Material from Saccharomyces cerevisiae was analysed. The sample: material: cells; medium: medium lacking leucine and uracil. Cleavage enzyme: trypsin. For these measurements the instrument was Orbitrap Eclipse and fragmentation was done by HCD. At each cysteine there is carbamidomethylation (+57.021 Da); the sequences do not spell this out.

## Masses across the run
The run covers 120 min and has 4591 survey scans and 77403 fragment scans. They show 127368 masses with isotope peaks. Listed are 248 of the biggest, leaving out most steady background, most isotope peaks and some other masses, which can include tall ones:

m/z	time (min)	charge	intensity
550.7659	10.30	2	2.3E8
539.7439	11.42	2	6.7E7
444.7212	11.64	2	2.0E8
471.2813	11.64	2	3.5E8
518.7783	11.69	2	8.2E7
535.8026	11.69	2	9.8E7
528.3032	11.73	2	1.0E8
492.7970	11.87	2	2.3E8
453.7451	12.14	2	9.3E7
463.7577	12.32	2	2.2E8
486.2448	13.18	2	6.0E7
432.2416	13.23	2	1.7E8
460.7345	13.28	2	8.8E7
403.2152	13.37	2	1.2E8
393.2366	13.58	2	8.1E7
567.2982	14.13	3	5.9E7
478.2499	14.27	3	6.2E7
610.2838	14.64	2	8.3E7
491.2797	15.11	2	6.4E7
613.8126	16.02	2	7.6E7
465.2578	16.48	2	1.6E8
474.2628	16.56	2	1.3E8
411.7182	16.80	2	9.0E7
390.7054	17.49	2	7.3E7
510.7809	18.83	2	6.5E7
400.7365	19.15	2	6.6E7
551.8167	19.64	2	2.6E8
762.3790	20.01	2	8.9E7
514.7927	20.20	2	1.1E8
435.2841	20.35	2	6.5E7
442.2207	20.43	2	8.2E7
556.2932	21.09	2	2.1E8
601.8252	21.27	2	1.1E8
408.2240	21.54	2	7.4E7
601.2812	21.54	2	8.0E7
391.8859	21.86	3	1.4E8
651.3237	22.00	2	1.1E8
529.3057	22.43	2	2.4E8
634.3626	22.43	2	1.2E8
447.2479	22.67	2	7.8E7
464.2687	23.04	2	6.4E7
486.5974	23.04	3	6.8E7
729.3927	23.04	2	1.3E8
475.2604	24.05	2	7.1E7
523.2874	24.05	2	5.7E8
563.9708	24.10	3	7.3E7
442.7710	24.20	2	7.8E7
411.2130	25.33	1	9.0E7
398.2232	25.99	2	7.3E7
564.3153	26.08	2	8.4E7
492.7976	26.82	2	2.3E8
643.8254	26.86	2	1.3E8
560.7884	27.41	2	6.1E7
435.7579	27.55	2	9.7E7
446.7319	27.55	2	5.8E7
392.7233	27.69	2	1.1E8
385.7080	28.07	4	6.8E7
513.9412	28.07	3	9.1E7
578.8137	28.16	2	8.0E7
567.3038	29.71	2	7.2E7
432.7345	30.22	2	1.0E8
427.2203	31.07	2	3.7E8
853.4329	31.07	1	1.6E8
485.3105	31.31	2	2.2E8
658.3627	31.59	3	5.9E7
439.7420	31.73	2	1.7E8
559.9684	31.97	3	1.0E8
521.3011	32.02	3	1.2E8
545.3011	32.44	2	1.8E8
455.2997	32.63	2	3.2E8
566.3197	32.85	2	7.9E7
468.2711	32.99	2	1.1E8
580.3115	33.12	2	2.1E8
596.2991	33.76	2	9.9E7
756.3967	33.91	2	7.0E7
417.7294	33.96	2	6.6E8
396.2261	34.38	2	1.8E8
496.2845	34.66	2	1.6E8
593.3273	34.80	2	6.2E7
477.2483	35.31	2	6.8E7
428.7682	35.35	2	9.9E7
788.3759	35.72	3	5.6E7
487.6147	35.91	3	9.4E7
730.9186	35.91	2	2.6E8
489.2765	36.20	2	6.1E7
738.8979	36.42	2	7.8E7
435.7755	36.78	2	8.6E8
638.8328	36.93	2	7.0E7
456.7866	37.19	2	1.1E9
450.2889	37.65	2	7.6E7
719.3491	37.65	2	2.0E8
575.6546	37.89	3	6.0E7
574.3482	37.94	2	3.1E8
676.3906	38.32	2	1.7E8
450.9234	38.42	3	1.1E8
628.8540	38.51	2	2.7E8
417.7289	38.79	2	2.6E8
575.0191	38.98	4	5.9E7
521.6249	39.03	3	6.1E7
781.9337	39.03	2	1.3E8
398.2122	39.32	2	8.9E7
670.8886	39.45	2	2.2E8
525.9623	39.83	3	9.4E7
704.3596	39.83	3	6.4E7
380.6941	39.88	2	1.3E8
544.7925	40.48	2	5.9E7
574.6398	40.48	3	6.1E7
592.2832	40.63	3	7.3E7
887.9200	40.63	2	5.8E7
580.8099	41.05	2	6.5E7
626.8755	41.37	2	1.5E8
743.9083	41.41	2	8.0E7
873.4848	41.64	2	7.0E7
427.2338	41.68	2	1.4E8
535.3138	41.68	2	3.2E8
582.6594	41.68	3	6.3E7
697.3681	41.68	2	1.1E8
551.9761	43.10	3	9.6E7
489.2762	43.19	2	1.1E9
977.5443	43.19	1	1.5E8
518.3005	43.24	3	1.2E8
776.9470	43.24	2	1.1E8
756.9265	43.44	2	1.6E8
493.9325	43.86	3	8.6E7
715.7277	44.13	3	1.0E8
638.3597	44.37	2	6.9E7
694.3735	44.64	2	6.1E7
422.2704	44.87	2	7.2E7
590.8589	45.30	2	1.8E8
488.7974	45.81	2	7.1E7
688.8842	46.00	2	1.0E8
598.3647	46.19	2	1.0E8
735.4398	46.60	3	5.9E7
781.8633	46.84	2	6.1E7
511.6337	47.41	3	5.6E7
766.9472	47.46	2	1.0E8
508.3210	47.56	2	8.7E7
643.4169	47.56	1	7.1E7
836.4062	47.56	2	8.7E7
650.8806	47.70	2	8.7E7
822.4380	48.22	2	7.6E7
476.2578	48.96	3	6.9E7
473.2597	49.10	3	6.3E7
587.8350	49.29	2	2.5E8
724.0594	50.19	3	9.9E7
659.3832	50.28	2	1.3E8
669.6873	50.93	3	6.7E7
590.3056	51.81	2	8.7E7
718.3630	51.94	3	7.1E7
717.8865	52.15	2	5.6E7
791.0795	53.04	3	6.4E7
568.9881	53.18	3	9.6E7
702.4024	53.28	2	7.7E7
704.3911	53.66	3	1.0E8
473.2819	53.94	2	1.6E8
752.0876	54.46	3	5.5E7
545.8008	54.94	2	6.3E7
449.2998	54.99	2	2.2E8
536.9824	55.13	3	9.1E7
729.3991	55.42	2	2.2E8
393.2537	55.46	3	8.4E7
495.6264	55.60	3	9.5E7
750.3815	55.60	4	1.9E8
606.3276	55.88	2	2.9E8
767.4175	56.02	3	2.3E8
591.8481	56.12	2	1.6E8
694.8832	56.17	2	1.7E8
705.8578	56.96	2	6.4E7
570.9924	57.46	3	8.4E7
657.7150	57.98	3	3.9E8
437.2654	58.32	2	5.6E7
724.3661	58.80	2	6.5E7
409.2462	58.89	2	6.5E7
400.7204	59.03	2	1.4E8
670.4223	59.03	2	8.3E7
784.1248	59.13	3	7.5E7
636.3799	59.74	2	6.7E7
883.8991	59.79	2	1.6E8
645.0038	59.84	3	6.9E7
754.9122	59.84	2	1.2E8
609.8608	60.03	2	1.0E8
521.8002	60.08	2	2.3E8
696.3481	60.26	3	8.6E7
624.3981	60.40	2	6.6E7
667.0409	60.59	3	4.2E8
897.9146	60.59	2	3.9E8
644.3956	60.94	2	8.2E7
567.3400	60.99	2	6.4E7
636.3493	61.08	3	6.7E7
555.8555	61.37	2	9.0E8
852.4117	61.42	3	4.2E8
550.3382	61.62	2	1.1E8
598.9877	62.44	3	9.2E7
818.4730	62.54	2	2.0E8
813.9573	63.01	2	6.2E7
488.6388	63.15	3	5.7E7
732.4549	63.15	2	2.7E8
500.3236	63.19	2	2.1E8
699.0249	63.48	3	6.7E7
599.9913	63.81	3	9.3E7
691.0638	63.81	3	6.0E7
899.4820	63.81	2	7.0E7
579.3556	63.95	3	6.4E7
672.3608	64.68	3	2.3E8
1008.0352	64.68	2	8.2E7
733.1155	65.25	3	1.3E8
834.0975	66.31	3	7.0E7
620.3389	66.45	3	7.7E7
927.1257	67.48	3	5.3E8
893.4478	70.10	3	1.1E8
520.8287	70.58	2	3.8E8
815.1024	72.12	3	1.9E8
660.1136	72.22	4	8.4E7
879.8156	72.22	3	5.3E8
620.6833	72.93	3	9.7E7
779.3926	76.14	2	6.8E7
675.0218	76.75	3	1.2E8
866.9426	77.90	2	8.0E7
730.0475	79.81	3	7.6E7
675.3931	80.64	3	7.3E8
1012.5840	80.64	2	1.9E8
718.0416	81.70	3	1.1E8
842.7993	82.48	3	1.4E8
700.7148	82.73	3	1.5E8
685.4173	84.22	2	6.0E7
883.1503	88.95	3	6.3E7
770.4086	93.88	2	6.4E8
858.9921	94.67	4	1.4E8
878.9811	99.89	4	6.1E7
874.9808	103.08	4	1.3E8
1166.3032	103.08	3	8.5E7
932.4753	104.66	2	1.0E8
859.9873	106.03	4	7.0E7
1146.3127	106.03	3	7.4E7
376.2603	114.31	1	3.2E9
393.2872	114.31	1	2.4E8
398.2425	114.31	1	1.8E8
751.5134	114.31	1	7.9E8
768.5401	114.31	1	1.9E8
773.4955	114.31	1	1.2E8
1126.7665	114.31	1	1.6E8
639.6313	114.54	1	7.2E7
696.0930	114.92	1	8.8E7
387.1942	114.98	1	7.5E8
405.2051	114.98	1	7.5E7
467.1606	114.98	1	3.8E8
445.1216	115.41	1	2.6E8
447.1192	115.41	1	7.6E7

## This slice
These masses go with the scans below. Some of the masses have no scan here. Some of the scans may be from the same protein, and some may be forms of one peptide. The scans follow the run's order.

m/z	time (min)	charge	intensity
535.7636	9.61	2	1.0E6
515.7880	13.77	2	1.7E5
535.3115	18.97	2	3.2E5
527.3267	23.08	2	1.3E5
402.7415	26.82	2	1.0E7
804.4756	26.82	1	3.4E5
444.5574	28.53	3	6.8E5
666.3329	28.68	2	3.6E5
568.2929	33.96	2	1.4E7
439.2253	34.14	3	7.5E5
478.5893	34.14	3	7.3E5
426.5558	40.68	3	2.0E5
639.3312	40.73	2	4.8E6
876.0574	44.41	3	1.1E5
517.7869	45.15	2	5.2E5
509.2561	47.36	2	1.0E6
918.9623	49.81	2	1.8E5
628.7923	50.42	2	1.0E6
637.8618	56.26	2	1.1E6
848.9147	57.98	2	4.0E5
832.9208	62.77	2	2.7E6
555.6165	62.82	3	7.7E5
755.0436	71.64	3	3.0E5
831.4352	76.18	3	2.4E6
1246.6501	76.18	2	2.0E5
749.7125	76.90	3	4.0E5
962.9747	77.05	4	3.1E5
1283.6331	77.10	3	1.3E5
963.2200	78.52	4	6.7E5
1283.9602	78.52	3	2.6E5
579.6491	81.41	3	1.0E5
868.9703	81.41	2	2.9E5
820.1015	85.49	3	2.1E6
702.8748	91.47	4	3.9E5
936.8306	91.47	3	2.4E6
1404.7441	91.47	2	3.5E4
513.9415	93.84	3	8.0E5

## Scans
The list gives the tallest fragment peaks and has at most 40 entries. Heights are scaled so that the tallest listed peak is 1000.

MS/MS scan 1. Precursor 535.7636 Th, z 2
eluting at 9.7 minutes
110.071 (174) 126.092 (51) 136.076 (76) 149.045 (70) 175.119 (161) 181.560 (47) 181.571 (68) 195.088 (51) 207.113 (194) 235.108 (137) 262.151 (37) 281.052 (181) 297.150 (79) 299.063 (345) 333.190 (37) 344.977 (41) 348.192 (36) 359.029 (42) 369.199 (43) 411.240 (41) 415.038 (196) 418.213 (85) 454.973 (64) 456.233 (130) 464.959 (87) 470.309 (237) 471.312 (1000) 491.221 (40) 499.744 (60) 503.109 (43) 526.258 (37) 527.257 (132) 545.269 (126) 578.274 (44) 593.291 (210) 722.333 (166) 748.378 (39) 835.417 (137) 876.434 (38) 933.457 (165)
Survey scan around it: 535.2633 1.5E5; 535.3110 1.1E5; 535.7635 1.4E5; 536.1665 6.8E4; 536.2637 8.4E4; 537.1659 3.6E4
Fragment ions: 110.071 (Imm-H); 126.092 (Imm-K(ac)-NH3); 175.119 (y_1); 195.088 (b_2); 262.151 (y_2); 578.274 (y_5); 748.378 (y_6); 876.434 (y_7); 933.457 (y_8)
Possible peptides:
- HGQK(ac)GVCSR, probability 0.98
Source protein: DNA-directed RNA polymerase I subunit RPA135 (RPA135, P22138)
Probably co-isolated: AYLEHSGHR, charge 2, m/z 535.26; its peaks: 235.108 (b_2); 348.192 (b_3); 369.199 (y_3); 456.233 (y_4); 593.291 (y_5); 722.333 (y_6); 835.417 (y_7)

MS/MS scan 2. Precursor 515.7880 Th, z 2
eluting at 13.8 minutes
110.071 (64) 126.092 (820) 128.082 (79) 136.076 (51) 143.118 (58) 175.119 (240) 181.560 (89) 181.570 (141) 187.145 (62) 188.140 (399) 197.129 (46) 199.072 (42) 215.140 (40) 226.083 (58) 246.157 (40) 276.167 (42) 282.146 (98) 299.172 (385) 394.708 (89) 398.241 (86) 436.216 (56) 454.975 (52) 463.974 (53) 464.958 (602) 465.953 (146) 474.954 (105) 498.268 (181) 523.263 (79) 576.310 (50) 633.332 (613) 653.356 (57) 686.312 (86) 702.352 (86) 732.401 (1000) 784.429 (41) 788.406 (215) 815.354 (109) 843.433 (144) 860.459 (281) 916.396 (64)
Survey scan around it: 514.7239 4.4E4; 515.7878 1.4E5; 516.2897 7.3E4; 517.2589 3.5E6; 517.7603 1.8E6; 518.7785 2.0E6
Fragment ions: 126.092 (Imm-K(ac)-NH3); 143.118 (a_1); 175.119 (y_1); 276.167 (y_2); 282.146 (b_2-NH3); 299.172 (b_2); 398.241 (b_3); 576.310 (y_5); 633.332 (y_6); 732.401 (y_7); 843.433 (y_8-NH3); 860.459 (y_8)
Possible peptides:
- K(ac)QVGSNVTR, probability 0.99
Source protein: 25S rRNA (adenine(2142)-N(1))-methyltransferase (BMT2, P38278)
Probably co-isolated: LTESYSSSR, charge 2, m/z 515.25; its peaks: 215.140 (b_2); 436.216 (y_4); 686.312 (y_6); 815.354 (y_7); 916.396 (y_8)

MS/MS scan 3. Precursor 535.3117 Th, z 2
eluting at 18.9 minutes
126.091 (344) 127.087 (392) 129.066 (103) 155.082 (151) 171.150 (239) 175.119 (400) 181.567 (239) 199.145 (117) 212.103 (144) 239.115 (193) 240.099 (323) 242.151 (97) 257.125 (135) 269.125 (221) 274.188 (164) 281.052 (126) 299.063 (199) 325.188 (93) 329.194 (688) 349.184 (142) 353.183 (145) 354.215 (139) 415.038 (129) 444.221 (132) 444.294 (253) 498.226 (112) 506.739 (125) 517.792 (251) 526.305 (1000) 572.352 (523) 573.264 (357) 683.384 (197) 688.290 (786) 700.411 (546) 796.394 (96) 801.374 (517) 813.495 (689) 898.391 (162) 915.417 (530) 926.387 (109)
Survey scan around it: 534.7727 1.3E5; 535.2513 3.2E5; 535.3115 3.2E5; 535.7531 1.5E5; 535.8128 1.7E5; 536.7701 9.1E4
Fragment ions: 126.091 (Imm-K(ac)-NH3); 175.119 (y_1); 239.115 (b_2-H2O); 240.099 (b_2-NH3); 242.151 (QL internal); 257.125 (b_2); 274.188 (y_2); 353.183 (b_3-NH3); 444.294 (y_3); 526.305 (precursor-H2O^2); 572.352 (y_4); 683.384 (y_5-NH3); 700.411 (y_5); 813.495 (y_6)
Possible peptides:
- QQLQQK(ac)VR, probability 0.99
Source protein: Type 2A phosphatase-associated protein 42 (TAP42, Q04372)
Probably co-isolated: GPNLDEDGPR, charge 2, m/z 535.25; its peaks: 155.082 (b_2); 269.125 (b_3); 329.194 (y_3); 444.221 (y_4); 573.264 (y_5); 688.290 (y_6); 801.374 (y_7); 915.417 (y_8)

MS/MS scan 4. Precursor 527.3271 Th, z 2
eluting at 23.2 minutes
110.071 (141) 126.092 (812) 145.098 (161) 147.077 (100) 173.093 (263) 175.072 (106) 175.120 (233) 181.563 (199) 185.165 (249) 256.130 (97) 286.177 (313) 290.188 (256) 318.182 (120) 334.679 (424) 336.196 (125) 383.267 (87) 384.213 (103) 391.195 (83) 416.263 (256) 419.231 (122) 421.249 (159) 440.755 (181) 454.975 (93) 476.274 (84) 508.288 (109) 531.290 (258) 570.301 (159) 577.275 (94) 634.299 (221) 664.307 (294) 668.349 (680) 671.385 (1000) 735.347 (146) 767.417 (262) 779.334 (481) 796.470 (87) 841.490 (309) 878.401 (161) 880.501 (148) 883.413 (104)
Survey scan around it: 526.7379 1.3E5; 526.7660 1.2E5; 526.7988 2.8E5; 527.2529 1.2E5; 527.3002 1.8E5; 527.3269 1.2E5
Fragment ions: 126.092 (Imm-K(ac)-NH3); 175.120 (y_1); 185.165 (a_2); 336.196 (y_5^2); 383.267 (b_3); 421.249 (y_6^2); 671.385 (y_5); 841.490 (y_6)
Possible peptides:
- VIK(ac)PQK(ac)TR, probability 0.35
Source protein: 25S rRNA (adenine(2142)-N(1))-methyltransferase (BMT2, P38278), if the peptide is right

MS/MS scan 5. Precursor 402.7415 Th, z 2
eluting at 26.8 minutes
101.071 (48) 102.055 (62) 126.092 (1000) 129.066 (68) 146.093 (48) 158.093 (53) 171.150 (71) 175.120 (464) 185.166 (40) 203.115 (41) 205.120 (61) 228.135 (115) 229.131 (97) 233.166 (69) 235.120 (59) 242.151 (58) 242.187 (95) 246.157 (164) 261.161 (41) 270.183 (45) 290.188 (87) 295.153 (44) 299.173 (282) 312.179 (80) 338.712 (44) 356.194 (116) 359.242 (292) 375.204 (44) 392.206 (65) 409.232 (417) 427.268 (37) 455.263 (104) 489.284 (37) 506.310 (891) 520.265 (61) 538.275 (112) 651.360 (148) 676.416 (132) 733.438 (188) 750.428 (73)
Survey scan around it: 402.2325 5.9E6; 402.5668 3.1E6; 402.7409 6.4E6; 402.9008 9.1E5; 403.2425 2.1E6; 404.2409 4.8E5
Fragment ions: 101.071 (a_2); 126.092 (Imm-K(ac)-NH3); 129.066 (b_2); 158.093 (y_1-NH3); 175.120 (y_1); 228.135 (GK(ac) internal); 229.131 (y_2-NH3); 233.166 (FI-CO internal); 246.157 (y_2); 261.161 (FI internal); 299.173 (b_3); 338.712 (y_5^2); 359.242 (y_3); 375.204 (GK(ac)F internal); 489.284 (y_4-NH3); 506.310 (y_4); 676.416 (y_5); 733.438 (y_6)
Possible peptides:
- AGK(ac)FIAR, probability 0.99
Source protein: Coatomer subunit beta' (SEC27, P41811)

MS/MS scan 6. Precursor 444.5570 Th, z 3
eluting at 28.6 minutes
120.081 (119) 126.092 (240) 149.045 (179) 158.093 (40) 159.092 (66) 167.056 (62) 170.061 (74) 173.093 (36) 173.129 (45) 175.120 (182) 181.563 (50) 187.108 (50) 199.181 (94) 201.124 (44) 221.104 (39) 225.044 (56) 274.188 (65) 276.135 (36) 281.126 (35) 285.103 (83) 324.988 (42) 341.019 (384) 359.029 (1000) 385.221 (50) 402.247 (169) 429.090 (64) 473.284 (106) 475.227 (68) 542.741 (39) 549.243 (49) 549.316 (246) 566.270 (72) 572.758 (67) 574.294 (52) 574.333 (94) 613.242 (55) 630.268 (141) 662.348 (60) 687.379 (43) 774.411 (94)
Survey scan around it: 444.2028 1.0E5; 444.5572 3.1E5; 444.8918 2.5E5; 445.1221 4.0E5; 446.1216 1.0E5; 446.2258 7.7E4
Fragment ions: 120.081 (Imm-F); 126.092 (Imm-K(ac)-NH3); 158.093 (y_1-NH3); 175.120 (y_1); 221.104 (b_2-CH4SO); 274.188 (y_2); 285.103 (b_2); 385.221 (y_3-NH3); 402.247 (y_3); 549.243 (b_5-CH4SO); 549.316 (y_4); 613.242 (b_5)
Possible peptides:
- HM(ox)VNDK(ac)FQVR, probability 0.99
Source protein: DNA-directed RNA polymerase I subunit RPA135 (RPA135, P22138)

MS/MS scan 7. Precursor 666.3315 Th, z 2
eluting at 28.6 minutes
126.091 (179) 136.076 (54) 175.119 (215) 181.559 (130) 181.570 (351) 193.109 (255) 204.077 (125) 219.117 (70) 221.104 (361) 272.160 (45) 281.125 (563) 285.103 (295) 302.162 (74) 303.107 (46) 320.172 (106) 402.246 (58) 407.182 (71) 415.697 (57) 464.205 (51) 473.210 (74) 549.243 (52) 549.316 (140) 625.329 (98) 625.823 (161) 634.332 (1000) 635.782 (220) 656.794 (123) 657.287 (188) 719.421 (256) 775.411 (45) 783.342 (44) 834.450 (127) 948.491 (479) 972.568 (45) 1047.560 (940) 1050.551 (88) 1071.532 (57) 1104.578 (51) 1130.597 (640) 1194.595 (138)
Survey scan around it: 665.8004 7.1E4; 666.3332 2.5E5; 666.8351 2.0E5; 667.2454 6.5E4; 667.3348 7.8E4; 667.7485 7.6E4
The same neutral mass as scan 6, at another charge and at about the same time. Shared peaks include that scan's b_2, y_1, y_3 and y_4.
Fragment ions: 126.091 (Imm-K(ac)-NH3); 175.119 (y_1); 221.104 (b_2-CH4SO); 285.103 (b_2); 320.172 (b_3-CH4SO); 402.246 (y_3); 549.243 (b_5-CH4SO); 549.316 (y_4); 634.332 (precursor-CH4SO^2); 719.421 (y_5); 783.342 (b_6); 834.450 (y_6); 948.491 (y_7); 1047.560 (y_8); 1130.597 (y_9-CH4SO); 1194.595 (y_9)
Possible peptides:
- HM(ox)VNDK(ac)FQVR, probability 0.99
Source protein: DNA-directed RNA polymerase I subunit RPA135 (RPA135, P22138)

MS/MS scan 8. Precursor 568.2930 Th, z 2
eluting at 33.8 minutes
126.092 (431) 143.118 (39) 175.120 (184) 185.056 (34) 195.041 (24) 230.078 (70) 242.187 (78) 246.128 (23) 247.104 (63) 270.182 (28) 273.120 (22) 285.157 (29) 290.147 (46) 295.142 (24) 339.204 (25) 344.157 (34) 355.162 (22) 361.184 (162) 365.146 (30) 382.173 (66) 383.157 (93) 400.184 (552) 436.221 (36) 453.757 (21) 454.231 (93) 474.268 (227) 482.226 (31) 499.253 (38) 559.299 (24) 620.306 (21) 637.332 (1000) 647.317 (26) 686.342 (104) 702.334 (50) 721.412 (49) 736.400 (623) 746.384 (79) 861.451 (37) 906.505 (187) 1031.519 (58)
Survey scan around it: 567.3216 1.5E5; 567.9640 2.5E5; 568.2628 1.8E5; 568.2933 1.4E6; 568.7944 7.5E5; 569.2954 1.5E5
Fragment ions: 126.092 (Imm-K(ac)-NH3); 143.118 (Imm-K(ac)); 175.120 (y_1); 230.078 (b_2); 242.187 (K(ac)V-CO internal); 270.182 (K(ac)V internal); 273.120 (y_2-NH3); 285.157 (NK(ac) internal); 290.147 (y_2); 344.157 (y_3-NH3); 361.184 (y_3); 382.173 (b_3-H2O); 383.157 (b_3-NH3); 400.184 (b_3); 453.757 (y_7^2); 474.268 (y_4); 482.226 (b_4-NH3); 499.253 (b_4); 620.306 (y_5-NH3); 637.332 (y_5); 736.400 (y_6); 906.505 (y_7)
Possible peptides:
- DNK(ac)VYLADR, probability 0.99
Source protein: Coatomer subunit beta' (SEC27, P41811)

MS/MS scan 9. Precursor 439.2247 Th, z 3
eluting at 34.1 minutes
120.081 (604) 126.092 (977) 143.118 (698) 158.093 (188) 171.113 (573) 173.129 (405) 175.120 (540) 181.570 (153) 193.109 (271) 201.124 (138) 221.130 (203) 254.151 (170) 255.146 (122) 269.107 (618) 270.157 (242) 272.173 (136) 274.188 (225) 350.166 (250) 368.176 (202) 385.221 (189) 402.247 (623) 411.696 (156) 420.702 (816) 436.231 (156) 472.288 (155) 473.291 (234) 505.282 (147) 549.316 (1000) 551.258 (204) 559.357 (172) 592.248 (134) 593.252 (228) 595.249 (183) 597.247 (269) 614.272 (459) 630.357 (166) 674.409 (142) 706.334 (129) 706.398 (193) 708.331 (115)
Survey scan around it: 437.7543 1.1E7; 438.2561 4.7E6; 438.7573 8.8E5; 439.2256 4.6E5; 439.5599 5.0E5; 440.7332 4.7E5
Relative to scan 7, this peptide measures about 16.00 Da lighter. Recurring here: scan 7's y_1, y_3 and y_4. Moved by the same mass: scan 7's b_2 to 269.107.
Fragment ions: 120.081 (Imm-F); 126.092 (Imm-K(ac)-NH3); 143.118 (Imm-K(ac)); 158.093 (y_1-NH3); 175.120 (y_1); 269.107 (b_2); 274.188 (y_2); 350.166 (b_3-H2O); 368.176 (b_3); 385.221 (y_3-NH3); 402.247 (y_3); 549.316 (y_4); 597.247 (b_5)
Possible peptides:
- HMVNDK(ac)FQVR, probability 0.99
Source protein: DNA-directed RNA polymerase I subunit RPA135 (RPA135, P22138)

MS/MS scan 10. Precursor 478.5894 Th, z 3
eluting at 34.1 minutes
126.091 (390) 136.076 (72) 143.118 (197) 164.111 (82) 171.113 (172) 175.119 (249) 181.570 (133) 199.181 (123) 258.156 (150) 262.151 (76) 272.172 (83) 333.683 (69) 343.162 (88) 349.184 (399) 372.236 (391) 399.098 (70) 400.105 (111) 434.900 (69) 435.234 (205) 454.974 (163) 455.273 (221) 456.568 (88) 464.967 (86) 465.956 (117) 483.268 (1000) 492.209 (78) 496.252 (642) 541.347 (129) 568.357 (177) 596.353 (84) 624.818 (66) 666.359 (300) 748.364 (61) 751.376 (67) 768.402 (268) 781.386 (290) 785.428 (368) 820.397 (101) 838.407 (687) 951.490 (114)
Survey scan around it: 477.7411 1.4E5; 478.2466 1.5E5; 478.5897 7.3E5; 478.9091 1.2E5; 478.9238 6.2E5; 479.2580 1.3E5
Fragment ions: 126.091 (Imm-K(ac)-NH3); 143.118 (Imm-K(ac)); 171.113 (IG internal); 175.119 (y_1); 258.156 (b_2); 262.151 (y_2); 333.683 (y_5^2); 343.162 (GDK(ac) internal); 349.184 (y_3); 455.273 (a_4); 483.268 (b_4); 496.252 (y_4); 568.357 (a_5); 596.353 (b_5); 666.359 (y_5); 751.376 (b_7-NH3); 768.402 (b_7); 781.386 (y_6); 820.397 (y_7-H2O); 838.407 (y_7); 951.490 (y_8)
Possible peptides:
- RTPQIGDK(ac)FSSR, probability 0.99
Source protein: DNA-directed RNA polymerase I subunit RPA135 (RPA135, P22138)

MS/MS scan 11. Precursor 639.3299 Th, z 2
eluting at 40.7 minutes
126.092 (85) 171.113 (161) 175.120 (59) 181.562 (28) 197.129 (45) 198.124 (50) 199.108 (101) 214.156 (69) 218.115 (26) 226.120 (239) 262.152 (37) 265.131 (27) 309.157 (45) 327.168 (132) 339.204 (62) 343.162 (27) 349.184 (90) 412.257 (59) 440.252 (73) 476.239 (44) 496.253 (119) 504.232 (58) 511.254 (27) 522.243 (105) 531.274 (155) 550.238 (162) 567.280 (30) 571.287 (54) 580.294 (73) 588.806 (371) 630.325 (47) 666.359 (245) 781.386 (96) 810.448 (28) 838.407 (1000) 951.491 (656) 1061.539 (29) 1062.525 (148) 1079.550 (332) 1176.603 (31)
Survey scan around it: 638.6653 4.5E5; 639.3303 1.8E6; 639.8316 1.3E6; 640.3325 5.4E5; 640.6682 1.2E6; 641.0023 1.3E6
Compared with scan 10, the neutral mass is about 156.10 Da lighter. Recurring here: that scan's y_1, y_2, y_3, y_4, y_5, y_6, y_7 and y_8. Shifted by that mass: that scan's b_4 to 327.168 (b_3 here), b_5 to 440.252 (b_4 here).
Fragment ions: 126.092 (Imm-K(ac)-NH3); 171.113 (a_2); 175.120 (y_1); 198.124 (PQ-CO internal); 199.108 (b_2); 226.120 (PQ internal); 262.152 (y_2); 309.157 (b_3-H2O); 327.168 (b_3); 339.204 (PQI internal); 343.162 (GDK(ac) internal); 349.184 (y_3); 412.257 (a_4); 440.252 (b_4); 496.253 (y_4); 511.254 (PQIGD internal); 531.274 (y_9-H2O^2); 580.294 (y_10-NH3^2); 588.806 (y_10^2); 630.325 (precursor-H2O^2); 666.359 (y_5); 781.386 (y_6); 838.407 (y_7); 951.491 (y_8); 1061.539 (y_9-H2O); 1062.525 (y_9-NH3); 1079.550 (y_9); 1176.603 (y_10)
Possible peptides:
- TPQIGDK(ac)FSSR, probability 0.99
Source protein: DNA-directed RNA polymerase I subunit RPA135 (RPA135, P22138)

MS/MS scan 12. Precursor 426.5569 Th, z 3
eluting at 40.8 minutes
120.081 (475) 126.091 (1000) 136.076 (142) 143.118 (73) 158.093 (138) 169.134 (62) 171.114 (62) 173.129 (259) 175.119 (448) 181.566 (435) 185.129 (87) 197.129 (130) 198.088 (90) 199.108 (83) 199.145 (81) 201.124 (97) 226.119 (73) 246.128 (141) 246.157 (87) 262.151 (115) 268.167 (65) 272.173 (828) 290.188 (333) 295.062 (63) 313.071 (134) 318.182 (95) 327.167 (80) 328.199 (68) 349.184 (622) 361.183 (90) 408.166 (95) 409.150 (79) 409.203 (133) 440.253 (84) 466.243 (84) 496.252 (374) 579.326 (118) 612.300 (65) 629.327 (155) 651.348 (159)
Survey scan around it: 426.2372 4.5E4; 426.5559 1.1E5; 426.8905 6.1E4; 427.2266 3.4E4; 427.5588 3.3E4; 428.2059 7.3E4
Same neutral mass as scan 11, in a different charge state and at about the same time. The peaks in common include that scan's b_2, b_3, b_4, y_1, y_2, y_3 and y_4.
Fragment ions: 120.081 (Imm-F); 126.091 (Imm-K(ac)-NH3); 143.118 (Imm-K(ac)); 158.093 (y_1-NH3); 171.114 (a_2); 175.119 (y_1); 199.108 (b_2); 262.151 (y_2); 327.167 (b_3); 349.184 (y_3); 440.253 (b_4); 496.252 (y_4); 612.300 (b_6)
Possible peptides:
- TPQIGDK(ac)FSSR, probability 0.99
Source protein: DNA-directed RNA polymerase I subunit RPA135 (RPA135, P22138)

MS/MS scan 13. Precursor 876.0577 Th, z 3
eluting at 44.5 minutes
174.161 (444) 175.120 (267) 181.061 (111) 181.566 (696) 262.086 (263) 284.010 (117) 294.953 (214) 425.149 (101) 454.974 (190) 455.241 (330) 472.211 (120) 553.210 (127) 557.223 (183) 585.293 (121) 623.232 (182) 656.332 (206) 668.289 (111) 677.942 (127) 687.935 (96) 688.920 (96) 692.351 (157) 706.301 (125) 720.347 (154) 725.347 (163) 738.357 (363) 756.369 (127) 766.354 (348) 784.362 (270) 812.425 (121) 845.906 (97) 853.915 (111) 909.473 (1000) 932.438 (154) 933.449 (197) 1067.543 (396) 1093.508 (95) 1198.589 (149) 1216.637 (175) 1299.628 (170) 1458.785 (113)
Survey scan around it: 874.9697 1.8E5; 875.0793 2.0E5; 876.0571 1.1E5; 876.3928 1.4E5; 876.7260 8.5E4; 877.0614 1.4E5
Fragment ions: 175.120 (y_1); 262.086 (b_2); 425.149 (b_3); 455.241 (y_8^2); 472.211 (y_3); 553.210 (b_4); 585.293 (y_4); 656.332 (y_5); 812.425 (y_7); 909.473 (y_8); 1067.543 (y_10); 1198.589 (y_11); 1299.628 (y_12)
Possible peptides:
- NM(ox)YQCQMGK(ac)QTMGTPGVALCHR, probability 0.99
Source protein: DNA-directed RNA polymerase I subunit RPA135 (RPA135, P22138)

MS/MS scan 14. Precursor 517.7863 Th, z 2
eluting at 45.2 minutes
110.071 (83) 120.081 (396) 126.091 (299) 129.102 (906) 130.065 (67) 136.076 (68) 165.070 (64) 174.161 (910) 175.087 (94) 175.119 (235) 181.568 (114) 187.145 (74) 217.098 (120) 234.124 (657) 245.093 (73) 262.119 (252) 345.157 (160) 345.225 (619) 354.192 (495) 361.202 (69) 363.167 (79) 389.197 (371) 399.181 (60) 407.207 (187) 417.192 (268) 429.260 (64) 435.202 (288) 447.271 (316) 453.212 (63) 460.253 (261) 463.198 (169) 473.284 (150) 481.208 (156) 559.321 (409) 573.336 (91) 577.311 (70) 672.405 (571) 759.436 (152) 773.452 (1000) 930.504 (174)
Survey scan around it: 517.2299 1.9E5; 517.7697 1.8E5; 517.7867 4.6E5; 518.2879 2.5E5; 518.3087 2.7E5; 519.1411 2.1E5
Fragment ions: 120.081 (Imm-F); 126.091 (Imm-K(ac)-NH3); 175.119 (y_1); 234.124 (a_2); 245.093 (b_2-NH3); 262.119 (b_2); 345.157 (b_3-H2O); 345.225 (y_2); 363.167 (b_3); 460.253 (y_3); 559.321 (y_4); 672.405 (y_5); 773.452 (y_6)
Possible peptides:
- NFTLVDK(ac)R, probability 0.99
Source protein: Type 2A phosphatase-associated protein 42 (TAP42, Q04372)

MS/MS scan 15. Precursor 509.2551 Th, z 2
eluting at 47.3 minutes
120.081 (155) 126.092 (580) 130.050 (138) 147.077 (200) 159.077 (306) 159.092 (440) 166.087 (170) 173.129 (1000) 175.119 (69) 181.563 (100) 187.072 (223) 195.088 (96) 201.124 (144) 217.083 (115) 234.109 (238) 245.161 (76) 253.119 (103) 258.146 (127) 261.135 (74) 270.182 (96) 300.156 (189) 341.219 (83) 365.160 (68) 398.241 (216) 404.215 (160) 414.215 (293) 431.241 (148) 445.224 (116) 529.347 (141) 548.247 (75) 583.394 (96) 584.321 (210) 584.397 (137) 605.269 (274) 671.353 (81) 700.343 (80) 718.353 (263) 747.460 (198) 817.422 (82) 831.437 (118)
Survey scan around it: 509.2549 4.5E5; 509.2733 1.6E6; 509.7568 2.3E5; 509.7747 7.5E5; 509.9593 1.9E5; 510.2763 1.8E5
Fragment ions: 120.081 (Imm-F); 159.077 (a_2); 166.087 (y_1); 187.072 (b_2); 253.119 (y_2); 300.156 (b_3); 548.247 (y_5); 605.269 (y_6); 700.343 (y_7-H2O); 718.353 (y_7); 831.437 (y_8)
Possible peptides:
- DALIGHGTSF, probability 0.99
Source protein: DNA-directed RNA polymerase I subunit RPA135 (RPA135, P22138)

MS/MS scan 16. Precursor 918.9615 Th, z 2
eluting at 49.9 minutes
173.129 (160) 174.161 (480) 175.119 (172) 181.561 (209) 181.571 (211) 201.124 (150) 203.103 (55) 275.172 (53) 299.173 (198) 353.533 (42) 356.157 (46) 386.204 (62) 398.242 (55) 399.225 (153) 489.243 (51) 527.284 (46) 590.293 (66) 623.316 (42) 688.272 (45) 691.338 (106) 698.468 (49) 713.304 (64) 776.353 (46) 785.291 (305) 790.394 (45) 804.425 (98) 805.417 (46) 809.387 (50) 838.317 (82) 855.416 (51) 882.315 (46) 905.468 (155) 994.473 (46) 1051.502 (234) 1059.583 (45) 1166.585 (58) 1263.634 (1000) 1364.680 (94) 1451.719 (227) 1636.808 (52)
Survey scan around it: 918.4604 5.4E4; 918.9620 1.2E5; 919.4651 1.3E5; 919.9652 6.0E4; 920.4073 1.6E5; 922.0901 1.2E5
Fragment ions: 173.129 (a_2); 175.119 (y_1); 201.124 (b_2); 203.103 (TT internal); 299.173 (LGQ internal); 386.204 (b_4); 489.243 (y_4); 590.293 (y_5); 623.316 (y_11-H2O^2); 691.338 (y_6); 790.394 (y_14^2); 804.425 (y_7); 905.468 (y_8); 1166.585 (y_10); 1263.634 (y_11); 1364.680 (y_12); 1451.719 (y_13); 1636.808 (y_15)
Possible peptides:
- SLGQSTPNFTLTTGQER, probability 0.99
Source protein: Coatomer subunit beta' (SEC27, P41811)

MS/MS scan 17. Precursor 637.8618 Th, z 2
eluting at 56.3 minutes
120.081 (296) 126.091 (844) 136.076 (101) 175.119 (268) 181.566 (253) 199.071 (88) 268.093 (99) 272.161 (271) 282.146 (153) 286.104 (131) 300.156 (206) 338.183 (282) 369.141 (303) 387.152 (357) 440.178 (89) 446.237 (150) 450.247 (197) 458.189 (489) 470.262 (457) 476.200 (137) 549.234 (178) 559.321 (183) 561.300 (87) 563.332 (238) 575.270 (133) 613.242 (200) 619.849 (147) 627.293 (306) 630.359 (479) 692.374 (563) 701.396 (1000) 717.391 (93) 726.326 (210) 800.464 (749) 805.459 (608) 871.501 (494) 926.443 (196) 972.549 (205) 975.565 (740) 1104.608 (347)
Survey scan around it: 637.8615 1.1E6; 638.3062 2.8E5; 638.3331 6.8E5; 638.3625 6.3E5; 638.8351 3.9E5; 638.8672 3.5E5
Fragment ions: 120.081 (Imm-F); 126.091 (Imm-K(ac)-NH3); 175.119 (y_1); 272.161 (a_2); 282.146 (b_2-H2O); 300.156 (b_2); 450.247 (y_3); 470.262 (b_3); 563.332 (y_4); 692.374 (y_5); 805.459 (y_6); 972.549 (b_7); 975.565 (y_7); 1104.608 (y_8)
Possible peptides:
- K(ac)EK(ac)IELFQR, probability 0.90
Source protein: Type 2A phosphatase-associated protein 42 (TAP42, Q04372)

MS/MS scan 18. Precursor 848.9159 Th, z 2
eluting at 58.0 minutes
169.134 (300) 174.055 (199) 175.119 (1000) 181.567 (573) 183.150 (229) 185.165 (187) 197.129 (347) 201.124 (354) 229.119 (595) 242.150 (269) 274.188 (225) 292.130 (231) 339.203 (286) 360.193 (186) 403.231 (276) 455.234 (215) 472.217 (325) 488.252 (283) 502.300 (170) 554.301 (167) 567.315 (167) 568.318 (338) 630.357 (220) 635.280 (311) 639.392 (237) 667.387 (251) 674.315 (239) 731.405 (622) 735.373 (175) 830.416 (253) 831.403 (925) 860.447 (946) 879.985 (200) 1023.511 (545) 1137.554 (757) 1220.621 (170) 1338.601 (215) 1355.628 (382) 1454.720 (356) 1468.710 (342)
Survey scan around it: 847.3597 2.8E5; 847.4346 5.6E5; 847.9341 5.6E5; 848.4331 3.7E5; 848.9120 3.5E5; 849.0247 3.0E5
Fragment ions: 175.119 (y_1); 201.124 (a_2); 229.119 (b_2); 274.188 (y_2); 403.231 (y_3); 502.300 (y_4); 630.357 (y_5); 674.315 (b_5); 731.405 (y_6); 860.447 (y_7); 1023.511 (y_8); 1137.554 (y_9); 1338.601 (y_10-NH3); 1355.628 (y_10); 1468.710 (y_11)
Possible peptides:
- VELW(diox)NYETQVEVR, probability 0.45
- VEIW(diox)NYETQVEVR, probability 0.45
The sequence fits with Ile and with Leu.
Source protein: Coatomer subunit beta' (SEC27, P41811)

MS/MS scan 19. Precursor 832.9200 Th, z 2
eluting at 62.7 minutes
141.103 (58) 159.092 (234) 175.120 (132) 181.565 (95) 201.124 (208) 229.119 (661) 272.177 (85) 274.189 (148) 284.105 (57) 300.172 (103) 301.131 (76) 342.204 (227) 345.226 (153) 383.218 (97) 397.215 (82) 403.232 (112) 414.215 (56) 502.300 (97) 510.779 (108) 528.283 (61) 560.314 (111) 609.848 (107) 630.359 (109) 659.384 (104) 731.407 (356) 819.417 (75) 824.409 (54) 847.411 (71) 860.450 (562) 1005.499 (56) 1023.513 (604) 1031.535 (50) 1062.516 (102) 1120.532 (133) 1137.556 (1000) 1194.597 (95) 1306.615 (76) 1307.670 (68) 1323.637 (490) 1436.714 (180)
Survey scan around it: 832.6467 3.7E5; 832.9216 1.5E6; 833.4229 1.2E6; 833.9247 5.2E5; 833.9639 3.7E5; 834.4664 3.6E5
Fragment ions: 159.092 (Imm-W); 175.120 (y_1); 201.124 (a_2); 229.119 (b_2); 272.177 (LW-CO internal); 274.189 (y_2); 300.172 (LW internal); 301.131 (WN internal); 342.204 (b_3); 403.232 (y_3); 414.215 (LWN internal); 502.300 (y_4); 528.283 (b_4); 630.359 (y_5); 731.407 (y_6); 824.409 (precursor-NH3^2); 860.450 (y_7); 1005.499 (y_8-H2O); 1023.513 (y_8); 1120.532 (y_9-NH3); 1137.556 (y_9); 1306.615 (y_10-NH3); 1323.637 (y_10); 1436.714 (y_11)
Possible peptides:
- VELWNYETQVEVR, probability 0.50
- VEIWNYETQVEVR, probability 0.50
The sequence fits with Ile and with Leu.
Source protein: Coatomer subunit beta' (SEC27, P41811)

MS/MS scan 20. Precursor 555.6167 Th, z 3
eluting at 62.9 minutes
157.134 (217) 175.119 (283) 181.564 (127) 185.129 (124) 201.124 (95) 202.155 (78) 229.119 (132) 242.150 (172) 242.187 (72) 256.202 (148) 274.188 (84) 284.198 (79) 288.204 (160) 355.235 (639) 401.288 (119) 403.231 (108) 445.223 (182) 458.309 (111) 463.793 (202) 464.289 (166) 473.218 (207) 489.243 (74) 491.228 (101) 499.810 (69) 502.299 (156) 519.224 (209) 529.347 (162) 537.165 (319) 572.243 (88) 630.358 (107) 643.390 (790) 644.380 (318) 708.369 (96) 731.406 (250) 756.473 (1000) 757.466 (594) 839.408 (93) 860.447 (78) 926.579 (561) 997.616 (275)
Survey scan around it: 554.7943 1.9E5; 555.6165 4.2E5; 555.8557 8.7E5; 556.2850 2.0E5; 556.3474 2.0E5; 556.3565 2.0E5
Fragment ions: 175.119 (y_1); 201.124 (a_2); 229.119 (b_2); 274.188 (y_2); 403.231 (y_3); 502.299 (y_4); 630.358 (y_5); 731.406 (y_6); 860.447 (y_7)
Possible peptides:
- VELWNYETQVEVR, probability 0.45
- VEIWNYETQVEVR, probability 0.45
The sequence fits with Ile and with Leu.
Source protein: Coatomer subunit beta' (SEC27, P41811)

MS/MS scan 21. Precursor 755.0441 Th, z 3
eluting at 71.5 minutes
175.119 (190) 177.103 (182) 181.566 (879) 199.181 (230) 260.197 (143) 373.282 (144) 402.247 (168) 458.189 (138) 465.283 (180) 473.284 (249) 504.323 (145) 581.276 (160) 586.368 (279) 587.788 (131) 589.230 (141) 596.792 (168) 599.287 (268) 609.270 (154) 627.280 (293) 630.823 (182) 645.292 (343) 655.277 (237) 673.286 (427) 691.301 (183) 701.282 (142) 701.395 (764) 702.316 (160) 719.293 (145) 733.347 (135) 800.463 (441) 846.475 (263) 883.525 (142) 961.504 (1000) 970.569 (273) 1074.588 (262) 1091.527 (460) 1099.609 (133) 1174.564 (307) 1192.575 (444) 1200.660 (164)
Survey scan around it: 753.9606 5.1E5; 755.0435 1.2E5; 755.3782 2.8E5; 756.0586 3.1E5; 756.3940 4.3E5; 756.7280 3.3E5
Fragment ions: 175.119 (y_1); 177.103 (a_2); 402.247 (y_3); 473.284 (y_4); 586.368 (y_5); 701.395 (y_6); 800.463 (y_7); 970.569 (y_8); 1099.609 (y_9); 1200.660 (y_10)
Possible peptides:
- GFGYGTM(ox)YK(ac)TEK(ac)VDLALNR, probability 0.85
Source protein: DNA-directed RNA polymerase I subunit RPA135 (RPA135, P22138)

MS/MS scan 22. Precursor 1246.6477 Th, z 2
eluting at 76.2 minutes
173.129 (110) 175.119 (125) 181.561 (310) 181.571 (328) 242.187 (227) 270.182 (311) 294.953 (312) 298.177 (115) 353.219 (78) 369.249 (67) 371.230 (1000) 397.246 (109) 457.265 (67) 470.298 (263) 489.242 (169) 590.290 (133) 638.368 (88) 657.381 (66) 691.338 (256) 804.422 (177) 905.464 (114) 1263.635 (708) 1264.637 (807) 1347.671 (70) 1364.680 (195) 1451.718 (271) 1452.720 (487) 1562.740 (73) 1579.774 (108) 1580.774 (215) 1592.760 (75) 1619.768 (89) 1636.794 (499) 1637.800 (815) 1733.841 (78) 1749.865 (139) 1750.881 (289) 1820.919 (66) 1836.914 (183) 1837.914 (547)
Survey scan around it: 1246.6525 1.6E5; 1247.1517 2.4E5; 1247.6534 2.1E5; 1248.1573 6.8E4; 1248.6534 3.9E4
Relative to scan 16, the neutral mass is about 655.37 Da heavier. Shared peaks include scan 16's y_5, y_6, y_7, y_8, y_11, y_12, y_13 and y_15.
Fragment ions: 173.129 (a_2); 175.119 (y_1); 242.187 (VK(ac)-CO internal); 270.182 (VK(ac) internal); 353.219 (b_3-H2O); 369.249 (VK(ac)V internal); 371.230 (b_3); 470.298 (b_4); 489.242 (y_4); 590.290 (y_5); 638.368 (b_5-H2O); 691.338 (y_6); 804.422 (y_7); 905.464 (y_8); 1263.635 (y_11); 1264.637 (y_11 isotope); 1364.680 (y_12); 1451.718 (y_13); 1562.740 (y_14-NH3); 1579.774 (y_14); 1619.768 (y_15-NH3); 1636.794 (y_15); 1637.800 (y_15 isotope); 1749.865 (y_16); 1750.881 (y_16 isotope); 1836.914 (y_17)
Possible peptides:
- TVK(ac)VWSLGQSTPNFTLTTGQER, probability 0.99
Source protein: Coatomer subunit beta' (SEC27, P41811)

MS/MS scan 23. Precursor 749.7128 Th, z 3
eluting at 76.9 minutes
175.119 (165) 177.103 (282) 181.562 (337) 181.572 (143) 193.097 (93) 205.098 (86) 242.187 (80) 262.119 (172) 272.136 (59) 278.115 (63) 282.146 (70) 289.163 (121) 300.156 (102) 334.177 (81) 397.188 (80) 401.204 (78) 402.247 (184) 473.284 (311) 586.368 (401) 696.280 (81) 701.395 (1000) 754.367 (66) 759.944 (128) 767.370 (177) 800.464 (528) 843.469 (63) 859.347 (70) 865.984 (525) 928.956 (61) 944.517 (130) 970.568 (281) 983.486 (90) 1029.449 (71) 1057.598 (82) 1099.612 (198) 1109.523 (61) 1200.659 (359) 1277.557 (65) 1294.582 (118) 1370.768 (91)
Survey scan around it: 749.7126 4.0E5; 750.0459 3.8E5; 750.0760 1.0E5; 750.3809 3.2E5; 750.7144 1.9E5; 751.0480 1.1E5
Against scan 21, the neutral mass is about 15.99 Da lighter. Recurring here: scan 21's y_3, y_4, y_5, y_6, y_7, y_8, y_9 and y_10.
Fragment ions: 175.119 (y_1); 177.103 (a_2); 205.098 (b_2); 262.119 (b_3); 272.136 (y_2-NH3); 278.115 (GYG internal); 282.146 (EK(ac)-H2O internal); 289.163 (y_2); 300.156 (EK(ac) internal); 334.177 (YK(ac) internal); 401.204 (K(ac)TE internal); 402.247 (y_3); 473.284 (y_4); 586.368 (y_5); 696.280 (b_7-H2O); 701.395 (y_6); 800.464 (y_7); 859.347 (b_8-H2O); 970.568 (y_8); 1029.449 (b_9-H2O); 1099.612 (y_9); 1200.659 (y_10); 1277.557 (b_11); 1370.768 (y_11)
Possible peptides:
- GFGYGTMYK(ac)TEK(ac)VDLALNR, probability 0.90
Source protein: DNA-directed RNA polymerase I subunit RPA135 (RPA135, P22138)

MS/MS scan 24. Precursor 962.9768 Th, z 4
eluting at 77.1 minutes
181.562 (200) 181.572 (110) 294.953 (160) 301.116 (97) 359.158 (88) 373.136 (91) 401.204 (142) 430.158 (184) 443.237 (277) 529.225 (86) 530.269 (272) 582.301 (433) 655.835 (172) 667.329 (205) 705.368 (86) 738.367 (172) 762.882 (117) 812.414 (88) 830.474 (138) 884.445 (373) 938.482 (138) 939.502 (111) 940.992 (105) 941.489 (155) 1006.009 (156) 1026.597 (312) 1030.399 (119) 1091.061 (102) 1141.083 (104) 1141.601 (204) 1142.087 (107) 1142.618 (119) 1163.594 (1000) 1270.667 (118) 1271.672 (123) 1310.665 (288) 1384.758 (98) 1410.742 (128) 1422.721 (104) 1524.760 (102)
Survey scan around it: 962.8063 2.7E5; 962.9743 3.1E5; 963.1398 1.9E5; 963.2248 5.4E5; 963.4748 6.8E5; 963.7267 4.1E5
Fragment ions: 301.116 (b_3); 359.158 (GSVD internal); 373.136 (NEE internal); 401.204 (TK(ac)E internal); 430.158 (b_4); 443.237 (y_4); 529.225 (b_5); 530.269 (y_5); 582.301 (y_11^2); 655.835 (y_12^2); 667.329 (y_6); 705.368 (y_13^2); 738.367 (y_7); 762.882 (y_14^2); 812.414 (y_15^2); 884.445 (y_17^2); 938.482 (y_9); 940.992 (y_18^2); 941.489 (y_18^2 isotope); 1030.399 (b_9); 1141.083 (y_21^2); 1163.594 (y_11); 1310.665 (y_12); 1524.760 (y_14)
Possible peptides:
- GNEEVEQDEPLSLQTK(ac)ELGSVDVFPQSLAHSPNGR, probability 0.99
Source protein: Coatomer subunit beta' (SEC27, P41811)

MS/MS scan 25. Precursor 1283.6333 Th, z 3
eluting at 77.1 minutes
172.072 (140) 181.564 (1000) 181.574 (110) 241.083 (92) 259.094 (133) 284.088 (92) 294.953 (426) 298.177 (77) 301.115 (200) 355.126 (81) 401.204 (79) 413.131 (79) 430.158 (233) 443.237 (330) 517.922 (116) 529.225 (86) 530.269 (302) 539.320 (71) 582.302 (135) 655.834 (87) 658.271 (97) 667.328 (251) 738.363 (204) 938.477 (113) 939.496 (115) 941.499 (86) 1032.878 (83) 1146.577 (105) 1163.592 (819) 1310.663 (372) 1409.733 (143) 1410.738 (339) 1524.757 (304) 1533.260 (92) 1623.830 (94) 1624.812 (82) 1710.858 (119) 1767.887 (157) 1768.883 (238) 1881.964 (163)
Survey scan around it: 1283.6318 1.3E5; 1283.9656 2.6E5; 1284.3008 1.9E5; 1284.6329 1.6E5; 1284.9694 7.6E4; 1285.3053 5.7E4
The same neutral mass as scan 24, at another charge and at about the same time. Recurring here: that scan's y_6, y_7, y_9, y_11, y_11^2, y_12, y_12^2 and y_14.
Fragment ions: 172.072 (b_2); 241.083 (EE-H2O internal); 259.094 (EE internal); 284.088 (b_3-NH3); 298.177 (PLS internal); 301.115 (b_3); 401.204 (TK(ac)E internal); 413.131 (b_4-NH3); 430.158 (b_4); 443.237 (y_4); 529.225 (b_5); 530.269 (y_5); 539.320 (PLSLQ internal); 582.302 (y_11^2); 655.834 (y_12^2); 658.271 (b_6); 667.328 (y_6); 738.363 (y_7); 938.477 (y_9); 1146.577 (y_11-NH3); 1163.592 (y_11); 1310.663 (y_12); 1409.733 (y_13); 1524.757 (y_14); 1623.830 (y_15); 1710.858 (y_16); 1767.887 (y_17); 1768.883 (y_17 isotope)
Possible peptides:
- GNEEVEQDEPLSLQTK(ac)ELGSVDVFPQSLAHSPNGR, probability 0.99
Source protein: Coatomer subunit beta' (SEC27, P41811)

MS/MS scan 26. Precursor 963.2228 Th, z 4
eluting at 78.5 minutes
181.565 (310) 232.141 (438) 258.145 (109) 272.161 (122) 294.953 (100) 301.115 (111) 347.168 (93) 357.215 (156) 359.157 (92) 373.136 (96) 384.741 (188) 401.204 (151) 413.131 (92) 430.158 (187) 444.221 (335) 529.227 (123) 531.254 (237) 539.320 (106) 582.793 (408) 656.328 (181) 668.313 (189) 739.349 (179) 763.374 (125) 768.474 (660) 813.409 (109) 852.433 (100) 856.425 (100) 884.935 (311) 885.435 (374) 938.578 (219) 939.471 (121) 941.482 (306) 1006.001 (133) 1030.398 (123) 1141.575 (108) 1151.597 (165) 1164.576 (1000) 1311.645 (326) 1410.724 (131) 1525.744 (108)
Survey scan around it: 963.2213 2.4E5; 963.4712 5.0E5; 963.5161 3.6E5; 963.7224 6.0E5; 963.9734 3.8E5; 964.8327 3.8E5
Fragment ions: 232.141 (y_2); 301.115 (b_3); 413.131 (b_4-NH3); 430.158 (b_4); 529.227 (b_5); 1030.398 (b_9); 1141.575 (y_21^2)
Possible peptides:
- GNEEVEQDEPLSLQTK(carb)ELGSVDVFPQSLAHSPNGR, probability 0.25
Source protein: Coatomer subunit beta' (SEC27, P41811), if the peptide is right

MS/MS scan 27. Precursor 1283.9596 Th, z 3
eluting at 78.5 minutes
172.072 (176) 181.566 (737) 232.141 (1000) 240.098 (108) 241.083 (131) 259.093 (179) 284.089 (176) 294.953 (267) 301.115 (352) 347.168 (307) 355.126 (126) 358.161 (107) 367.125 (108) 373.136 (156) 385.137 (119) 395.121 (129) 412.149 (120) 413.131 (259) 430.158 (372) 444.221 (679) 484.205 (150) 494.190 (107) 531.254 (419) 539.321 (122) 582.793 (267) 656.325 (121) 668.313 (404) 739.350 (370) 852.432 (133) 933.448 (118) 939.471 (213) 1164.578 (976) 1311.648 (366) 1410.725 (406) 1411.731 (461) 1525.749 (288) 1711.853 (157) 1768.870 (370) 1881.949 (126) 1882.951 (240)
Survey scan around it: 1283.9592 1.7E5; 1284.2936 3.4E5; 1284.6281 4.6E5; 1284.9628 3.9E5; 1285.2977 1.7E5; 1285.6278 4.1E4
Fragment ions: 172.072 (b_2); 232.141 (y_2); 284.089 (b_3-NH3); 301.115 (b_3); 355.126 (NEE-H2O internal); 358.161 (EEV internal); 373.136 (NEE internal); 412.149 (b_4-H2O); 413.131 (b_4-NH3); 430.158 (b_4); 539.321 (PLSLQ internal)
Possible peptides:
- GNEEVEQDEPLSLQTK(carb)ELGSVDVFPQSLAHSPNGR, probability 0.25
Source protein: Coatomer subunit beta' (SEC27, P41811), if the peptide is right

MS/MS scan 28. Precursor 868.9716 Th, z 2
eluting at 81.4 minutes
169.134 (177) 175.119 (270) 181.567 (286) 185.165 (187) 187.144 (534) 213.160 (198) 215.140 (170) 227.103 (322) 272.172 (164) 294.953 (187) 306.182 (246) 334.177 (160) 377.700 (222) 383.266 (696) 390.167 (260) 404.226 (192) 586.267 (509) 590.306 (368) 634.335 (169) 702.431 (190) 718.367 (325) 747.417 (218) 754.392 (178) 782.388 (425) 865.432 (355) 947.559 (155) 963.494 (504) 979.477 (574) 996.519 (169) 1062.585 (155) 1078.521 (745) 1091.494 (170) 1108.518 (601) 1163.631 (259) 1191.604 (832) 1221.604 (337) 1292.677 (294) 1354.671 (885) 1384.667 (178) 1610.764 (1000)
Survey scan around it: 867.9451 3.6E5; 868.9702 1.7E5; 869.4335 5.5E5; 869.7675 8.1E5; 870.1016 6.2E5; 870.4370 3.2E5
Fragment ions: 175.119 (y_1); 185.165 (a_2); 213.160 (b_2); 383.266 (b_3); 634.335 (y_6); 747.417 (y_7); 963.494 (y_9); 1078.521 (y_10); 1191.604 (y_11); 1354.671 (y_12)
Possible peptides:
- VLK(ac)YLDSELSAMGIR, probability 0.99
Source protein: DNA-directed RNA polymerase I subunit RPA135 (RPA135, P22138)

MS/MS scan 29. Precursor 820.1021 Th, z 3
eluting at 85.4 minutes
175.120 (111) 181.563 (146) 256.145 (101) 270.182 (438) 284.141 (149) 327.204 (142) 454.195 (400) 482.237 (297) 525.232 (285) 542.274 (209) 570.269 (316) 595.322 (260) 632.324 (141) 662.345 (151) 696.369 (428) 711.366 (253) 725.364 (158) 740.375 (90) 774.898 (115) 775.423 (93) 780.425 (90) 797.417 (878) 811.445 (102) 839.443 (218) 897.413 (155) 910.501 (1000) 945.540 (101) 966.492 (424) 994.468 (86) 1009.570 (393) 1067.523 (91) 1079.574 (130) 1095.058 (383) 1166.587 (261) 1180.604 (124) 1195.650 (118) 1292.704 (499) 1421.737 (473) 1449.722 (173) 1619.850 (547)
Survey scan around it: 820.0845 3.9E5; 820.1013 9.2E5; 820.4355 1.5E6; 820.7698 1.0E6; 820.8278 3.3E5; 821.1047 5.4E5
Fragment ions: 175.120 (y_1); 256.145 (PW-CO internal); 270.182 (b_2); 284.141 (PW internal); 327.204 (b_3); 482.237 (y_4); 595.322 (y_5); 632.324 (b_11^2); 696.369 (y_6); 711.366 (y_18^3); 725.364 (b_12^2); 774.898 (b_13^2); 797.417 (y_7); 811.445 (a_7); 839.443 (b_7); 910.501 (y_8); 1009.570 (y_9); 1095.058 (y_19^2); 1166.587 (b_10); 1195.650 (y_10); 1292.704 (y_11); 1421.737 (y_12); 1449.722 (b_12); 1619.850 (y_14)
Possible peptides:
- VK(ac)GIDFHPTEPWVLTTLYSGR, probability 0.95
Source protein: Coatomer subunit beta' (SEC27, P41811)

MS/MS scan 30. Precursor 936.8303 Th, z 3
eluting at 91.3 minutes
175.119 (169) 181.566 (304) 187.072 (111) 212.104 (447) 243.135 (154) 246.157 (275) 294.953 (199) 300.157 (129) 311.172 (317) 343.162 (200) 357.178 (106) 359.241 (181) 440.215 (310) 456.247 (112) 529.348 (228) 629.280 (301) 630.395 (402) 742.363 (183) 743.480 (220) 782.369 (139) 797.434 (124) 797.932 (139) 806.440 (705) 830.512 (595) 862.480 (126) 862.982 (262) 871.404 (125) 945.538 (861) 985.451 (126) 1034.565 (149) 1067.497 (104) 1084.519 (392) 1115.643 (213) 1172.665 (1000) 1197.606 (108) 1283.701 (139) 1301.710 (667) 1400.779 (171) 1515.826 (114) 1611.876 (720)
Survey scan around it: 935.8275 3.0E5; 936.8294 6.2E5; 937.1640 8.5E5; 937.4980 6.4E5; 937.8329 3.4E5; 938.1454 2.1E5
Fragment ions: 175.119 (y_1); 187.072 (b_2); 212.104 (PN internal); 243.135 (EI internal); 246.157 (y_2); 300.157 (b_3); 311.172 (PNV internal); 343.162 (ENV internal); 357.178 (IEN internal); 359.241 (y_3); 440.215 (PNVE internal); 456.247 (IENV internal); 529.348 (y_4); 629.280 (b_6); 630.395 (y_5); 742.363 (b_7); 743.480 (y_6); 797.434 (y_14-H2O^2); 797.932 (y_14-NH3^2); 806.440 (y_14^2); 830.512 (y_7); 862.982 (y_15^2); 871.404 (b_8); 945.538 (y_8); 985.451 (b_9); 1067.497 (b_10-NH3); 1084.519 (b_10); 1115.643 (y_9); 1172.665 (y_10); 1197.606 (b_11); 1283.701 (y_11-H2O); 1301.710 (y_11); 1400.779 (y_12); 1611.876 (y_14)
Possible peptides:
- GEIEEAIENVLPNVEGK(ac)DSLTK(ac)IAR, probability 0.90
Source protein: Coatomer subunit beta' (SEC27, P41811)

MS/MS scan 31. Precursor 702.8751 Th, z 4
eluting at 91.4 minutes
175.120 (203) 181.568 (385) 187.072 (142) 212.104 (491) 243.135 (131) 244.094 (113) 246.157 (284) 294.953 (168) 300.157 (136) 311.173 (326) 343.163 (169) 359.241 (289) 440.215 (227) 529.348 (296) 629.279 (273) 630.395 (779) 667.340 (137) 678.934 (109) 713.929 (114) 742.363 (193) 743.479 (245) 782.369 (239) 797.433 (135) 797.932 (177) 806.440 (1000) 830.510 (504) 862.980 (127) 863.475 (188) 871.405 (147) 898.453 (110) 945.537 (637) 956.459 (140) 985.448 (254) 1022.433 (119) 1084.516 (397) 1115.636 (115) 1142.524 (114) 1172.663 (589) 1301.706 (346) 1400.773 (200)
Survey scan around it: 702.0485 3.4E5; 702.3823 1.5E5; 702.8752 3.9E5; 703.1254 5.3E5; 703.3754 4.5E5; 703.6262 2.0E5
The same neutral mass as scan 30, at another charge and at about the same time. The peaks in common include scan 30's y_7, y_8, y_9, y_10, y_11, y_12, y_14^2 and y_15^2.
Fragment ions: 175.120 (y_1); 187.072 (b_2); 212.104 (PN internal); 243.135 (EI internal); 244.094 (EN internal); 246.157 (y_2); 300.157 (b_3); 311.173 (PNV internal); 343.163 (ENV internal); 359.241 (y_3); 440.215 (PNVE internal); 529.348 (y_4); 629.279 (b_6); 630.395 (y_5); 667.340 (PNVEGK(ac) internal); 742.363 (b_7); 743.479 (y_6); 797.433 (y_14-H2O^2); 797.932 (y_14-NH3^2); 806.440 (y_14^2); 830.510 (y_7); 862.980 (y_15^2); 863.475 (y_15^2 isotope); 871.405 (b_8); 945.537 (y_8); 985.448 (b_9); 1084.516 (b_10); 1115.636 (y_9); 1172.663 (y_10); 1301.706 (y_11); 1400.773 (y_12)
Possible peptides:
- GEIEEAIENVLPNVEGK(ac)DSLTK(ac)IAR, probability 0.90
Source protein: Coatomer subunit beta' (SEC27, P41811)

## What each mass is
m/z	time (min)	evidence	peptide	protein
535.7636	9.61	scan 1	HGQK(ac)GVCSR	RPA135
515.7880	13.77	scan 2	K(ac)QVGSNVTR	BMT2
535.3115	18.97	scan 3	QQLQQK(ac)VR	TAP42
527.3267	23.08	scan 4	VIK(ac)PQK(ac)TR (only a guess)	BMT2, if the peptide is right
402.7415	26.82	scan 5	AGK(ac)FIAR	SEC27
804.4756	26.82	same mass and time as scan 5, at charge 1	AGK(ac)FIAR	SEC27
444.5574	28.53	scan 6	HM(ox)VNDK(ac)FQVR	RPA135
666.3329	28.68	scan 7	HM(ox)VNDK(ac)FQVR	RPA135
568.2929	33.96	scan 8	DNK(ac)VYLADR	SEC27
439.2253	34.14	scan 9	HMVNDK(ac)FQVR	RPA135
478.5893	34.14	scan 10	RTPQIGDK(ac)FSSR	RPA135
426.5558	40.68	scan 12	TPQIGDK(ac)FSSR	RPA135
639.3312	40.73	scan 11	TPQIGDK(ac)FSSR	RPA135
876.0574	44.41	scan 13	NM(ox)YQCQMGK(ac)QTMGTPGVALCHR	RPA135
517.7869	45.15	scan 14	NFTLVDK(ac)R	TAP42
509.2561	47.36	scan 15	DALIGHGTSF	RPA135
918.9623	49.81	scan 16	SLGQSTPNFTLTTGQER	SEC27
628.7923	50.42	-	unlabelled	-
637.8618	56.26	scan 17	K(ac)EK(ac)IELFQR	TAP42
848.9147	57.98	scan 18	VELW(diox)NYETQVEVR (I or L uncertain)	SEC27
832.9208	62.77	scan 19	VELWNYETQVEVR (I or L uncertain)	SEC27
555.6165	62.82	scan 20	VELWNYETQVEVR (I or L uncertain)	SEC27
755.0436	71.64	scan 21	GFGYGTM(ox)YK(ac)TEK(ac)VDLALNR	RPA135
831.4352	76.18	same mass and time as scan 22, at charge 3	TVK(ac)VWSLGQSTPNFTLTTGQER	SEC27
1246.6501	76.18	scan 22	TVK(ac)VWSLGQSTPNFTLTTGQER	SEC27
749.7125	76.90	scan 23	GFGYGTMYK(ac)TEK(ac)VDLALNR	RPA135
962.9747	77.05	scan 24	GNEEVEQDEPLSLQTK(ac)ELGSVDVFPQSLAHSPNGR	SEC27
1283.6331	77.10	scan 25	GNEEVEQDEPLSLQTK(ac)ELGSVDVFPQSLAHSPNGR	SEC27
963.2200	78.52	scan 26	GNEEVEQDEPLSLQTK(carb)ELGSVDVFPQSLAHSPNGR (only a guess)	SEC27, if the peptide is right
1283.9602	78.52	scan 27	GNEEVEQDEPLSLQTK(carb)ELGSVDVFPQSLAHSPNGR (only a guess)	SEC27, if the peptide is right
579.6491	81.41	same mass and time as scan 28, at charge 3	VLK(ac)YLDSELSAMGIR	RPA135
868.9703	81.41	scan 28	VLK(ac)YLDSELSAMGIR	RPA135
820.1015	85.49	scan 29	VK(ac)GIDFHPTEPWVLTTLYSGR	SEC27
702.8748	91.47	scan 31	GEIEEAIENVLPNVEGK(ac)DSLTK(ac)IAR	SEC27
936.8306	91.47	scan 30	GEIEEAIENVLPNVEGK(ac)DSLTK(ac)IAR	SEC27
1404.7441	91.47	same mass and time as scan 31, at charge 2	GEIEEAIENVLPNVEGK(ac)DSLTK(ac)IAR	SEC27
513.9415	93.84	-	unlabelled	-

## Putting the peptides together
- Scans 1, 6, 7, 9, 10, 11, 12, 13, 15, 21, 23 and 28: 8 peptides of DNA-directed RNA polymerase I subunit RPA135 (RPA135, P22138). These scans cover residues 715-736, 797-815, 909-929, 1038-1047, 1077-1086 and 1181-1195 of its 1203 residues.
- Scans 3, 14 and 17: 3 peptides of Type 2A phosphatase-associated protein 42 (TAP42, Q04372). These scans cover residues 164-172 and 280-295 of its 366 residues.
- Scans 5, 8, 16, 18, 19, 20, 22, 24, 25, 29, 30 and 31: 8 peptides of Coatomer subunit beta' (SEC27, P41811). These scans cover residues 16-49, 60-66, 164-185, 335-369, 582-590 and 613-637 of its 889 residues. Scans 26 and 27 may belong here too.